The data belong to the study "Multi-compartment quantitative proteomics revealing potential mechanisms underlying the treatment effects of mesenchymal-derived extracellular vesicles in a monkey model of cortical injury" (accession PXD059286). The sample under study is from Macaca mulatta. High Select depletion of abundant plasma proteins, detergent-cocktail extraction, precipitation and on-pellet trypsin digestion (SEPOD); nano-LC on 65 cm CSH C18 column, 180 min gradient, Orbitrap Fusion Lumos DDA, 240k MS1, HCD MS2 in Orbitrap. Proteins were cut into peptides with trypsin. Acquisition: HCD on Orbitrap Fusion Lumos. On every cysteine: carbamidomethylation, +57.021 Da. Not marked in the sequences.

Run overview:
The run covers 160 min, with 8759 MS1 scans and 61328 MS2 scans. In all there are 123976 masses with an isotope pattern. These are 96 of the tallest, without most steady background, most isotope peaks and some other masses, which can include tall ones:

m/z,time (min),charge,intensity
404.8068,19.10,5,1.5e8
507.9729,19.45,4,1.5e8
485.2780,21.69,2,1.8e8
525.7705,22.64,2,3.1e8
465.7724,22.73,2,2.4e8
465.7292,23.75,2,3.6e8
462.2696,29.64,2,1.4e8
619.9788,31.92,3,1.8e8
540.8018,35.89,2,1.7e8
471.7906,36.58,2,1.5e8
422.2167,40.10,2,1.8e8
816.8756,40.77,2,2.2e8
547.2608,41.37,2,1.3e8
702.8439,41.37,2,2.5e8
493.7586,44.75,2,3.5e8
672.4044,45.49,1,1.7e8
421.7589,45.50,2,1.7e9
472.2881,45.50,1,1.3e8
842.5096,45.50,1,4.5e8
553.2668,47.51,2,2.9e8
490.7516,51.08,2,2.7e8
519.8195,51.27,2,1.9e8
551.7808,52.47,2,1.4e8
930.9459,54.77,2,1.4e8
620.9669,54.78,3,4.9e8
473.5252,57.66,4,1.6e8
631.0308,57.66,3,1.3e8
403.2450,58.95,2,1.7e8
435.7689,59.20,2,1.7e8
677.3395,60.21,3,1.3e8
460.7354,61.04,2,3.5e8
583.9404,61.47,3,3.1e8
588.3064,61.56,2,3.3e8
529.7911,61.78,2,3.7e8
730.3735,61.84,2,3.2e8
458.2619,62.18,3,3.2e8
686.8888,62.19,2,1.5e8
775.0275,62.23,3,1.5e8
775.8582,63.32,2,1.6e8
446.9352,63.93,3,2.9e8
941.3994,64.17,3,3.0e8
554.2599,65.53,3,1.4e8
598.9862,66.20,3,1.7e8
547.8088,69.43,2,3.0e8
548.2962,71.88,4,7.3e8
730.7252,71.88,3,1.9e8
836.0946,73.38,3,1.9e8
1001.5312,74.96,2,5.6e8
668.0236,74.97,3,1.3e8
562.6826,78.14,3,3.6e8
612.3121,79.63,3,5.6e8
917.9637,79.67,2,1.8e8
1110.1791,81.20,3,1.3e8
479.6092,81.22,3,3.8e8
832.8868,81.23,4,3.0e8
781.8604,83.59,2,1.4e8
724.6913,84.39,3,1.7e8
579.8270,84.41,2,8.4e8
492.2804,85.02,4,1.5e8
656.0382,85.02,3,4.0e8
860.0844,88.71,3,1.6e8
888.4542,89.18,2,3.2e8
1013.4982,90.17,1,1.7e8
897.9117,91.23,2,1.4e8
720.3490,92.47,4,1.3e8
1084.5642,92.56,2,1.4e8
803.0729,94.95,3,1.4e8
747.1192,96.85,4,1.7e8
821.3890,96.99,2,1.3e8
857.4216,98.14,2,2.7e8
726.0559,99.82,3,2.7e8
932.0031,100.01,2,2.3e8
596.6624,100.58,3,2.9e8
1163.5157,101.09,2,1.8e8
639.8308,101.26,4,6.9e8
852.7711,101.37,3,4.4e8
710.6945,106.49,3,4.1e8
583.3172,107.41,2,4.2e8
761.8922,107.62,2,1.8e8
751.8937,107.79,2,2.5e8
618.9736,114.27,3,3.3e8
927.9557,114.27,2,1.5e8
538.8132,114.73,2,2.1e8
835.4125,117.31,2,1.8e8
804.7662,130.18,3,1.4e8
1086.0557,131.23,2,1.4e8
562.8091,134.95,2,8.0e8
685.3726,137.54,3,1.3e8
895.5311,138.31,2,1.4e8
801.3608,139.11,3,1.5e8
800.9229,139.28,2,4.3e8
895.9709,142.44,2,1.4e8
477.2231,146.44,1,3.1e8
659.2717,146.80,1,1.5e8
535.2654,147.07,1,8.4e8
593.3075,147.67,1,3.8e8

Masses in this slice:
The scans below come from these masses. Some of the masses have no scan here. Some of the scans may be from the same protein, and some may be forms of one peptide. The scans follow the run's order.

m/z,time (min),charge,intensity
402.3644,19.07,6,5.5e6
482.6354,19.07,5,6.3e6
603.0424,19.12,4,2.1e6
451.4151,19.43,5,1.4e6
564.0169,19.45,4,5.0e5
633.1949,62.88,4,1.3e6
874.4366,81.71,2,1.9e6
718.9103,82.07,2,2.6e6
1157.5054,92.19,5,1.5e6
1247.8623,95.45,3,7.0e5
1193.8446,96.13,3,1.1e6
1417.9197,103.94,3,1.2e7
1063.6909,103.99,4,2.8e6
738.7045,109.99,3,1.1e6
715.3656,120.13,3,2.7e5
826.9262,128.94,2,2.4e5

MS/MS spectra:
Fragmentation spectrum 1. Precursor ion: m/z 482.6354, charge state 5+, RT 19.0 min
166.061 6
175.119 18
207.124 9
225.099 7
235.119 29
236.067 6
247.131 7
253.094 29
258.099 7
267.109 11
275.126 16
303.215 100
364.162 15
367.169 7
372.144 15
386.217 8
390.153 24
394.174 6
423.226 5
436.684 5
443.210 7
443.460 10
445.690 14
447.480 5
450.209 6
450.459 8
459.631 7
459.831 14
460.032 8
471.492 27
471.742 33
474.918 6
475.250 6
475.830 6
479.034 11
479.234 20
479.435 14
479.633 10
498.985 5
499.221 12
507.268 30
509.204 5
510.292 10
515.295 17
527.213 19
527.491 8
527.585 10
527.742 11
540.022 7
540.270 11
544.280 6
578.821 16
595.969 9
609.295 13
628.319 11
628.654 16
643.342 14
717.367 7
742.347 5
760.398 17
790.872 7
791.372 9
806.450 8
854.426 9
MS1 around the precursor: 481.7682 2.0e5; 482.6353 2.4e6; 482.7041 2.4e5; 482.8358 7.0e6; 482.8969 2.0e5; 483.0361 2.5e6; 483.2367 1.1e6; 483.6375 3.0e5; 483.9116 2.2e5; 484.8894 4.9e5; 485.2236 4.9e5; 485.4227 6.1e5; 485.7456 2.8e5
Possible sequences:
1. DHHHPHEPHEHGRPPPPDKR (near certain, 99%)
Labelled peaks:
y1+: 175.12
y2+: 303.22
y4+: 515.30
y7+: 806.45
y9++: 510.29
y10++: 578.82
y10+++: 386.22
y11++: 643.34
y12+++: 474.92
y13++: 760.40
y13+++: 507.27
y15+++: 595.97
y16+++: 628.32
y19^5: 459.63
b2+: 253.09
b3+: 390.15
b4+: 527.21
b7++: 445.69
b3-H2O+: 372.14
b4-H2O+: 509.20
b7-H2O++: 436.68
a2+: 225.10
a4+: 499.22
p-H2O^5: 479.03
p-NH3^5: 479.23
internal-HP-CO: 207.12
internal-HP: 235.12
internal-HH-CO: 247.13
internal-HE: 267.11
internal-HH: 275.13
internal-PHE: 364.16
y19^5 13C: 459.83
y19^5 13C2: 460.03
y12+++ 13C: 475.25
p-NH3^5 13C: 479.44
p-NH3^5 13C2: 479.63
y16+++ 13C: 628.65

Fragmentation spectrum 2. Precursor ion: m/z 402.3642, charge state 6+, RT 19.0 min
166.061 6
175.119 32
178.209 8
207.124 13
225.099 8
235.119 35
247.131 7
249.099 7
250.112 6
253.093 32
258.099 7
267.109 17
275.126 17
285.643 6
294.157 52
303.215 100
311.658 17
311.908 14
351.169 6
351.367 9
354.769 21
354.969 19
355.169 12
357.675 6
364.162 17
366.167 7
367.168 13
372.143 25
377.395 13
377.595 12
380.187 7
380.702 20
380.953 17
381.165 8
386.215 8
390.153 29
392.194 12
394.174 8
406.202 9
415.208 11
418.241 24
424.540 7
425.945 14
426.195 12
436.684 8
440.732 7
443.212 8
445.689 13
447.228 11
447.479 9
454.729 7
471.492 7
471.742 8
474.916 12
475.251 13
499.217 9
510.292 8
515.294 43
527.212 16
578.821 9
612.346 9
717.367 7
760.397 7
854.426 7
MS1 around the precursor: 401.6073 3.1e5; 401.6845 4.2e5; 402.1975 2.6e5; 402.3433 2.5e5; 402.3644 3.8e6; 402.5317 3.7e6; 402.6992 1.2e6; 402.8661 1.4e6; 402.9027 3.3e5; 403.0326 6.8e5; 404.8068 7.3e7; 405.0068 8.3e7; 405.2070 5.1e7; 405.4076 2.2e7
Same neutral mass as scan 1, at another charge and at about the same time. The peaks in common include that scan's y1+, y2+, y4+, y9++, y10++, y10+++, y12+++ and y13++.
Possible sequences:
1. DHHHPHEPHEHGRPPPPDKR (near certain, 99%)
Labelled peaks:
y1+: 175.12
y2+: 303.22
y3+: 418.24
y4+: 515.29
y5+: 612.35
y9++: 510.29
y10++: 578.82
y10+++: 386.22
y12+++: 474.92
y13++: 760.40
b2+: 253.09
b3+: 390.15
b4+: 527.21
b6++: 381.17
b7++: 445.69
b3-H2O+: 372.14
b7-H2O++: 436.68
a2+: 225.10
a4+: 499.22
internal-HP-CO: 207.12
internal-HP: 235.12
internal-HH-CO: 247.13
internal-HE-H2O: 249.10
internal-HE: 267.11
internal-HH: 275.13
internal-PHE: 364.16
y12+++ 13C: 475.25

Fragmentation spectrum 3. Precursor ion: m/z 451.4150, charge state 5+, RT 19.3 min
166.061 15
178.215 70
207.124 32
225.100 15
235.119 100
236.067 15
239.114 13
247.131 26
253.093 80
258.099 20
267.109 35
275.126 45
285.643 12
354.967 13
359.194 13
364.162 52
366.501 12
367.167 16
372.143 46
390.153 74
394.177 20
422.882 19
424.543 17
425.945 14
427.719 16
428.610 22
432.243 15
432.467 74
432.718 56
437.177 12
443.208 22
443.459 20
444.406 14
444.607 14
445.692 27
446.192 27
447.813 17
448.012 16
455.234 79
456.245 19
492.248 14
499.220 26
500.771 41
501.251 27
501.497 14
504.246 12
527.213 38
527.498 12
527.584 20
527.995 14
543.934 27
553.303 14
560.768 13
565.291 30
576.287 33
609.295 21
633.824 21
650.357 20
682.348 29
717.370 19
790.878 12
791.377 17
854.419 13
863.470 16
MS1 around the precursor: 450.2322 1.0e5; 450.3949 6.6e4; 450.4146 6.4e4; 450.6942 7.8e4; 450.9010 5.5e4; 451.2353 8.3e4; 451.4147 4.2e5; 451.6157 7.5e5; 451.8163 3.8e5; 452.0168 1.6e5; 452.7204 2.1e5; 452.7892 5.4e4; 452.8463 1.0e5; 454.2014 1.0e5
Against scan 1, this peptide measures about 156.10 Da lighter. The peaks in common include scan 1's b2+, b3+, b4+ and b7++. Shifted by that mass, divided by the ion's charge: scan 1's y4+ to 359.19 (y3+ here), y7+ to 650.36 (y6+ here), y9++ to 432.24 (y8++ here), y10++ to 500.77 (y9++ here), y11++ to 565.29 (y10++ here).
Possible sequences:
1. DHHHPHEPHEHGRPPPPDK (near certain, 99%)
Labelled peaks:
y3+: 359.19
y4+: 456.25
y5+: 553.30
y6+: 650.36
y8+: 863.47
y8++: 432.24
y9++: 500.77
y10++: 565.29
y11++: 633.82
y11+++: 422.88
y12++: 682.35
y12+++: 455.23
y14+++: 543.93
y15+++: 576.29
b2+: 253.09
b3+: 390.15
b4+: 527.21
b7++: 445.69
y9-NH3++: 492.25
b3-H2O+: 372.14
a2+: 225.10
a4+: 499.22
p-H2O^5: 447.81
p-NH3^5: 448.01
internal-HP-CO: 207.12
internal-HP: 235.12
internal-HE-CO: 239.11
internal-HH-CO: 247.13
internal-HE: 267.11
internal-HH: 275.13
internal-PHE: 364.16
internal-PPPPD: 504.25
b7++ 13C: 446.19

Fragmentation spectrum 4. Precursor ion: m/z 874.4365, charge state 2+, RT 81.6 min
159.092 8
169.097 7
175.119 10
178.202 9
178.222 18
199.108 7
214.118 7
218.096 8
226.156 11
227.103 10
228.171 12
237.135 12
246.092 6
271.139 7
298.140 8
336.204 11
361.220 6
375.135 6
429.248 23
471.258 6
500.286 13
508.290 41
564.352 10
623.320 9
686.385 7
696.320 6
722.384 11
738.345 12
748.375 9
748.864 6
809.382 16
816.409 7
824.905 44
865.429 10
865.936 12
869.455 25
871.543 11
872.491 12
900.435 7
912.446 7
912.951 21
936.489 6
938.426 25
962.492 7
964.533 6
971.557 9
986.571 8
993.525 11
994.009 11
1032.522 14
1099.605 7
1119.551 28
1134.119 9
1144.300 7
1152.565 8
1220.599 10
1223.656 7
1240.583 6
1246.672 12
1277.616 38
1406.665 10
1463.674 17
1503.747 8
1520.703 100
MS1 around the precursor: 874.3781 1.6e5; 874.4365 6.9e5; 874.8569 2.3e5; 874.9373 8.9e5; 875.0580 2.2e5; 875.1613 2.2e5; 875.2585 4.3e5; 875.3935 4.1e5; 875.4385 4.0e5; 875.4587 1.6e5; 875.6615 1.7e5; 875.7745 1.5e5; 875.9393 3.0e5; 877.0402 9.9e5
Possible sequences:
1. VKGGEGTSYFVDFSVR (near certain, 99%)
Labelled peaks:
y1+: 175.12
y3+: 361.22
y4+: 508.29
y5+: 623.32
y6+: 722.38
y7+: 869.46
y8+: 1032.52
y9+: 1119.55
y10+: 1220.60
y11+: 1277.62
y12+: 1406.67
y13+: 1463.67
y14+: 1520.70
y15++: 824.91
b2+: 228.17
b5+: 471.26
b12+: 1240.58
p-H2O++: 865.43
p-H2O++ 13C: 865.94
Further peaks fit a co-eluting peptide: NMEQFQVSVSVAPNAK [z=2] - b2+ 246.09, b3+ 375.14, y4+ 429.25, y5+ 500.29, y7+ 686.39, y9+ 872.49, y10+ 971.56

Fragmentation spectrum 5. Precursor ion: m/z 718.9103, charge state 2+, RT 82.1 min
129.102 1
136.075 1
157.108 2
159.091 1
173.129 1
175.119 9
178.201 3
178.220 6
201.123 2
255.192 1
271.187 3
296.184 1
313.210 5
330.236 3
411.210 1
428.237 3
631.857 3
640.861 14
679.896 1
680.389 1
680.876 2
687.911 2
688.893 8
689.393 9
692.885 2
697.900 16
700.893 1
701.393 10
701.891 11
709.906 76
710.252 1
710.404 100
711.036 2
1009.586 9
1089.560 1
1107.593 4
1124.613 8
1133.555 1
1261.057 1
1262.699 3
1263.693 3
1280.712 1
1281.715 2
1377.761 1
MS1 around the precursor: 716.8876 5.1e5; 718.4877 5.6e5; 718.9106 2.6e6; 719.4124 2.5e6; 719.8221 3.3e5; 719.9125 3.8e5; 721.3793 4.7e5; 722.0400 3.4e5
Possible sequences:
1. RRDGYLFQLLR (very likely, 90%)
Labelled peaks:
y1+: 175.12
y8+: 1009.59
y9+: 1124.61
y10+: 1280.71
y10++: 640.86
b2+: 313.21
b3+: 428.24
b10+: 1262.70
b10++: 631.86
y1-H2O+: 157.11
y9-NH3+: 1107.59
y10-NH3+: 1263.69
b2-NH3+: 296.18
b3-NH3+: 411.21
p-H2O++: 709.91
p-NH3++: 710.40
imm. Y: 136.08
y10+ 13C: 1281.72

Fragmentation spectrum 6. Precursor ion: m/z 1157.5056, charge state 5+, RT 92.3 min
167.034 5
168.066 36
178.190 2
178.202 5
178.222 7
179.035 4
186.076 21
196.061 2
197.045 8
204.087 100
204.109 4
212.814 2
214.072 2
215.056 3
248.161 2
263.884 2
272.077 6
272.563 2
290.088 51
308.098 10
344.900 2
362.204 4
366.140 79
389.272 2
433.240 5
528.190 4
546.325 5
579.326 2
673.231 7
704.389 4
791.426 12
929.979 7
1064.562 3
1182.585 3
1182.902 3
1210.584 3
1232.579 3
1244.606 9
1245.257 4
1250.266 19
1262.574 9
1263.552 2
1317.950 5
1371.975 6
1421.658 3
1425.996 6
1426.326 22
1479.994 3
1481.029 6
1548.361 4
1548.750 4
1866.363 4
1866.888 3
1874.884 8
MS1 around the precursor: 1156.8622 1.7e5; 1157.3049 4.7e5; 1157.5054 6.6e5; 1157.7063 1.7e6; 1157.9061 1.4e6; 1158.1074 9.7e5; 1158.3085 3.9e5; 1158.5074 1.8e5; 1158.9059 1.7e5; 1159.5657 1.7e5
Possible sequences:
1. VIATGHSHESQDLRVIDFN(+2236.76)CTTSSVSSALANTK picked at isotope +1 (very likely, 90%)
Labelled peaks:
y2+: 248.16
y3+: 362.20
y4+: 433.24
y5+: 546.33
y7+: 704.39
y8+: 791.43
y11+: 1064.56
b6+: 579.33
b12+: 1262.57
b17++: 929.98
b22-H2O++: 1232.58
b29-NH3++: 1548.75
HexNAc-2H2O: 168.07
HexNAc-H2O: 186.08
HexNAc: 204.09
NeuGc-H2O: 290.09
NeuGc: 308.10
HexHexNAc: 366.14
Hex2HexNAc: 528.19
Y0+++: 1182.59
Y1+++: 1250.27
Y3+++: 1371.98
Y4+++: 1426.00
Y4+++ 13C: 1426.33

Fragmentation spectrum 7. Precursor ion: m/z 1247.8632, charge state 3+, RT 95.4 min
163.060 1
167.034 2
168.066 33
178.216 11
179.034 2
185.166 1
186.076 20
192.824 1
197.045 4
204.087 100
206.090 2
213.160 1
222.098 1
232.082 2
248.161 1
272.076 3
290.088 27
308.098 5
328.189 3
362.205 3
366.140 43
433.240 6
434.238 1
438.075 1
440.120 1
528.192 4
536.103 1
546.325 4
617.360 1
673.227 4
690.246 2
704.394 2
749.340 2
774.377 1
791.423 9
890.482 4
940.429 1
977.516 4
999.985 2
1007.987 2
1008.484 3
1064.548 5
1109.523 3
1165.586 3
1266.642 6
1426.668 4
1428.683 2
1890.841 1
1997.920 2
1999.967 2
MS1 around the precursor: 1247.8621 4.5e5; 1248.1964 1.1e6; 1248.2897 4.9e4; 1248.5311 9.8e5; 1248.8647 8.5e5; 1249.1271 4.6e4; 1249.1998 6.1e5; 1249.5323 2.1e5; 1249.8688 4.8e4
Possible sequences:
1. VIDFN(+1726.59)CTTSSVSSALANTK (very likely, 90%)
Labelled peaks:
y2+: 248.16
y3+: 362.21
y4+: 433.24
y5+: 546.33
y6+: 617.36
y7+: 704.39
y8+: 791.42
y9+: 890.48
y10+: 977.52
y11+: 1064.55
y12+: 1165.59
y13+: 1266.64
y14+: 1426.67
b2+: 213.16
b3+: 328.19
b6+: 749.34
a2+: 185.17
HexNAc-2H2O: 168.07
HexNAc-H2O: 186.08
HexNAc: 204.09
NeuGc-H2O: 290.09
NeuGc: 308.10
HexHexNAc: 366.14
Hex2HexNAc: 528.19
Y0++: 1007.99
Y1++: 1109.52
Y0++ 13C: 1008.48

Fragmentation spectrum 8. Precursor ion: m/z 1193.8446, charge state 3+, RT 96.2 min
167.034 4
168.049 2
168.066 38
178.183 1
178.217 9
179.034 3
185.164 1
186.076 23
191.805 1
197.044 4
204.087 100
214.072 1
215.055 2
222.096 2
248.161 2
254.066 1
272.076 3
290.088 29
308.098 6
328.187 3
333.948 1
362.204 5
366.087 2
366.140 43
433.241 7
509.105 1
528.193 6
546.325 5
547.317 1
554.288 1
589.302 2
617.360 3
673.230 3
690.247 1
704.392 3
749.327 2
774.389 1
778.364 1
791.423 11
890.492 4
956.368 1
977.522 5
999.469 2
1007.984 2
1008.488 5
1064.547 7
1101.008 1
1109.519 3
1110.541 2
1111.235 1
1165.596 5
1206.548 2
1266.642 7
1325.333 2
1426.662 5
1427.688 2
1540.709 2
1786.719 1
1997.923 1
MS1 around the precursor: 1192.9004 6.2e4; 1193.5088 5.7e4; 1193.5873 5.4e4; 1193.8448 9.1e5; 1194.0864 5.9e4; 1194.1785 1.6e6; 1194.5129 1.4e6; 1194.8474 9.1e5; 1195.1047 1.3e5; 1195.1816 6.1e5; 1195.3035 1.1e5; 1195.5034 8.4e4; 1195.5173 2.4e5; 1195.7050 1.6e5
Possible sequences:
1. VIDFN(+1564.54)CTTSSVSSALANTK (very likely, 90%)
Labelled peaks:
y2+: 248.16
y3+: 362.20
y4+: 433.24
y5+: 546.33
y6+: 617.36
y7+: 704.39
y8+: 791.42
y9+: 890.49
y10+: 977.52
y11+: 1064.55
y12+: 1165.60
y13+: 1266.64
y14+: 1426.66
y15+: 1540.71
b3+: 328.19
b5+: 589.30
b6+: 749.33
y8-NH3+: 774.39
b11-H2O+: 1206.55
a2+: 185.16
HexNAc-2H2O: 168.07
HexNAc-H2O: 186.08
HexNAc: 204.09
NeuGc-H2O: 290.09
NeuGc: 308.10
HexHexNAc: 366.14
Hex2HexNAc: 528.19
Y0++: 1007.98
Y1++: 1109.52
Y0++ 13C: 1008.49

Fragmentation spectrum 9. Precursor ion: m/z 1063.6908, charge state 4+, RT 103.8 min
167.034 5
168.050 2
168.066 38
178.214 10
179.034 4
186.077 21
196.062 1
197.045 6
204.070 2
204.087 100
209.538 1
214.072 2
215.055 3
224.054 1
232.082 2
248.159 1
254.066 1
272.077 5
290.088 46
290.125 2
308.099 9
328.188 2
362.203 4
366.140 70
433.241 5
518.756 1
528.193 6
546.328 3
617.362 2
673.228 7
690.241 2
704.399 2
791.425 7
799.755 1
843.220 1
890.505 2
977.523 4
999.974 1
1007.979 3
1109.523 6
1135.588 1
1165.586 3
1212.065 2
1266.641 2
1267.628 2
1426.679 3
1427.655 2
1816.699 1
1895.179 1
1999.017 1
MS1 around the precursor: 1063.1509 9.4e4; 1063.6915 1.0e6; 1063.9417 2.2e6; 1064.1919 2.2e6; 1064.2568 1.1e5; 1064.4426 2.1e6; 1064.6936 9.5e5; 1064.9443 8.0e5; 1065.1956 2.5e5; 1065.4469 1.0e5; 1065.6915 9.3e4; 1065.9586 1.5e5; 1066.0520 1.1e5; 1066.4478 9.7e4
Possible sequences:
1. VIDFN(+2236.76)CTTSSVSSALANTK (very likely, 90%)
Labelled peaks:
y2+: 248.16
y3+: 362.20
y4+: 433.24
y5+: 546.33
y6+: 617.36
y7+: 704.40
y8+: 791.43
y9+: 890.51
y10+: 977.52
y12+: 1165.59
y13+: 1266.64
y14+: 1426.68
b3+: 328.19
HexNAc-2H2O: 168.07
HexNAc-H2O: 186.08
HexNAc: 204.09
NeuGc-H2O: 290.09
NeuGc: 308.10
HexHexNAc: 366.14
Hex2HexNAc: 528.19
Y0++: 1007.98
Y1++: 1109.52

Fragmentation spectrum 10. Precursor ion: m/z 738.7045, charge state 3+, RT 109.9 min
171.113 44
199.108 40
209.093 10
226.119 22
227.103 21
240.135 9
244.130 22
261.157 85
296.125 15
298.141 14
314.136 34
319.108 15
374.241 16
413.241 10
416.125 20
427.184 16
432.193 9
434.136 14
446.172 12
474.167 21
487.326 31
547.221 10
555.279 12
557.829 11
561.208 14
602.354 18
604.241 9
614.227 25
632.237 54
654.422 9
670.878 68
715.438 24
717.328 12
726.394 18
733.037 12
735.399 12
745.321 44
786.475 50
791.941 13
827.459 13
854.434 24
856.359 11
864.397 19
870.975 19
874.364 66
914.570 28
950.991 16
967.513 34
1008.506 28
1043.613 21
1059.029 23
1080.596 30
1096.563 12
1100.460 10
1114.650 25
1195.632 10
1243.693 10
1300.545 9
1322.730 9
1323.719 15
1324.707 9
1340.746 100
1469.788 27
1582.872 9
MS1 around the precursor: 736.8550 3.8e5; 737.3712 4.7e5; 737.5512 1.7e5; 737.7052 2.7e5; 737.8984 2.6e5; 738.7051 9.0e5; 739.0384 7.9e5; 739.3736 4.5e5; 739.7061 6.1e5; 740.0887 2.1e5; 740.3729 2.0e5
Possible sequences:
1. PTDCSAIEPEAEKALDLINK (near certain, 99%)
Labelled peaks:
y2+: 261.16
y3+: 374.24
y4+: 487.33
y5+: 602.35
y6+: 715.44
y7+: 786.48
y8+: 914.57
y9+: 1043.61
y10+: 1114.65
y10++: 557.83
y11+: 1243.69
y12+: 1340.75
y12++: 670.88
y13+: 1469.79
y13++: 735.40
y14+: 1582.87
y14++: 791.94
y15++: 827.46
y16++: 870.98
y17++: 950.99
y18++: 1008.51
y19++: 1059.03
b2+: 199.11
b3+: 314.14
b4+: 474.17
b6+: 632.24
b7+: 745.32
b8+: 874.36
b10+: 1100.46
b12+: 1300.55
b16++: 864.40
y2-NH3+: 244.13
y12-H2O+: 1322.73
y12-NH3+: 1323.72
y13-H2O++: 726.39
b3-H2O+: 296.13
b6-H2O+: 614.23
b8-H2O+: 856.36
a2+: 171.11
a4+: 446.17
a6+: 604.24
a7+: 717.33
p-NH3+++: 733.04
internal-EP-H2O: 209.09
internal-EP: 227.10
internal-PEA: 298.14
internal-CSA: 319.11
internal-ALDL: 413.24
internal-EPEA: 427.18
internal-CSAI: 432.19
internal-DCSA: 434.14
internal-PEAEK: 555.28

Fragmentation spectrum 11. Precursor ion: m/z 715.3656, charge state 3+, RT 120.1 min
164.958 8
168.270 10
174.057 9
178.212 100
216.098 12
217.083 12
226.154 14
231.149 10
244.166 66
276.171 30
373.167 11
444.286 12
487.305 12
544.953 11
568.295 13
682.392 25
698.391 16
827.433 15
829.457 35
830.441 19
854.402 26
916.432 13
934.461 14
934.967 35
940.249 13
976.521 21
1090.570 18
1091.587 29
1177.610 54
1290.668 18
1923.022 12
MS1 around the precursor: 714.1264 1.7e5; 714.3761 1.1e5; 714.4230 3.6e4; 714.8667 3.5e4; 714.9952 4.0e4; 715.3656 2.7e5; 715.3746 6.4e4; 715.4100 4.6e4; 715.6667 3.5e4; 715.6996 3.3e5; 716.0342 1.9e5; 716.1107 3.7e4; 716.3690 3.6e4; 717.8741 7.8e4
Possible sequences:
1. FKSEFSQLSNFFTHSLPK (near certain, 99%)
Labelled peaks:
y2+: 244.17
y4+: 444.29
y6+: 682.39
y7+: 829.46
y8+: 976.52
y9+: 1090.57
y10+: 1177.61
y11+: 1290.67
y16++: 934.97
b2+: 276.17
b7+: 854.40
y2-H2O+: 226.15
internal-SQ: 216.10
internal-SE: 217.08

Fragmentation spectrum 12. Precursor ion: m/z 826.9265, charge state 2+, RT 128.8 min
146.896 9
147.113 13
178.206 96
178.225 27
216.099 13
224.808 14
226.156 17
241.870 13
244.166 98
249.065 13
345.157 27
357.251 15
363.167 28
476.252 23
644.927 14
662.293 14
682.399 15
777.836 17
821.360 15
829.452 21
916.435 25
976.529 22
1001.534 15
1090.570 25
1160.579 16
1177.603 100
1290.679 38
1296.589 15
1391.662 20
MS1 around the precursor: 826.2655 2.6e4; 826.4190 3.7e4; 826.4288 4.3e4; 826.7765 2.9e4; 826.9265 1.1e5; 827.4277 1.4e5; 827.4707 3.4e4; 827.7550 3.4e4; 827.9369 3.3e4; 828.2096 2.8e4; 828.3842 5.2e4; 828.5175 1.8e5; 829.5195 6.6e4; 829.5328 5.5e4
Relative to scan 11, the neutral mass is about 491.24 Da lighter. Shared peaks include that scan's y2+, y6+, y7+, y8+, y9+, y10+ and y11+. Moved by the same mass: scan 11's b7+ to 363.17 (b3+ here).
Possible sequences:
1. FSQLSNFFTHSLPK (near certain, 99%)
Labelled peaks:
y1+: 147.11
y2+: 244.17
y3+: 357.25
y6+: 682.40
y7+: 829.45
y8+: 976.53
y9+: 1090.57
y10+: 1177.60
y11+: 1290.68
b3+: 363.17
b4+: 476.25
b11+: 1296.59
y2-H2O+: 226.16
y10-NH3+: 1160.58
b3-H2O+: 345.16
b12-H2O+: 1391.66
internal-SQ: 216.10

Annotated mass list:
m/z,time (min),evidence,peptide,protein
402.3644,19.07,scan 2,DHHHPHEPHEHGRPPPPDKR,a variant or close relative of Histidine-rich glycoprotein (G7MJ28)
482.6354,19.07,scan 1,DHHHPHEPHEHGRPPPPDKR,a variant or close relative of Histidine-rich glycoprotein (G7MJ28)
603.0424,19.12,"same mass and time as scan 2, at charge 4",DHHHPHEPHEHGRPPPPDKR,a variant or close relative of Histidine-rich glycoprotein (G7MJ28)
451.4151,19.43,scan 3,DHHHPHEPHEHGRPPPPDK,a variant or close relative of Histidine-rich glycoprotein (G7MJ28)
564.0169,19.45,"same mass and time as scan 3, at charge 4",DHHHPHEPHEHGRPPPPDK,a variant or close relative of Histidine-rich glycoprotein (G7MJ28)
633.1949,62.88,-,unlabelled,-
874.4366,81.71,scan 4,VKGGEGTSYFVDFSVR,a variant or close relative of Histidine-rich glycoprotein (G7MJ28)
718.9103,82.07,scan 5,RRDGYLFQLLR,Histidine-rich glycoprotein (G7MJ28)
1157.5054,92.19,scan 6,VIATGHSHESQDLRVIDFN(+2236.76)CTTSSVSSALANTK picked at isotope +1,a variant or close relative of Histidine-rich glycoprotein (G7MJ28)
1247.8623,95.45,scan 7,VIDFN(+1726.59)CTTSSVSSALANTK,a variant or close relative of Histidine-rich glycoprotein (G7MJ28)
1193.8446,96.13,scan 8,VIDFN(+1564.54)CTTSSVSSALANTK,a variant or close relative of Histidine-rich glycoprotein (G7MJ28)
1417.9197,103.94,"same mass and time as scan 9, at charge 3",VIDFN(+2236.76)CTTSSVSSALANTK,a variant or close relative of Histidine-rich glycoprotein (G7MJ28)
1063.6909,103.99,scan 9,VIDFN(+2236.76)CTTSSVSSALANTK,a variant or close relative of Histidine-rich glycoprotein (G7MJ28)
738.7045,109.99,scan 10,PTDCSAIEPEAEKALDLINK,Histidine-rich glycoprotein (G7MJ28)
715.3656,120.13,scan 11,FKSEFSQLSNFFTHSLPK,a variant or close relative of Histidine-rich glycoprotein (G7MJ28)
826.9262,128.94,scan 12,FSQLSNFFTHSLPK,a variant or close relative of Histidine-rich glycoprotein (G7MJ28)

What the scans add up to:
- Scans 1, 2, 3, 4, 5, 6, 7, 8, 9, 10, 11 and 12: 9 peptides of Histidine-rich glycoprotein (EGK_11809, G7MJ28) or of its close relatives.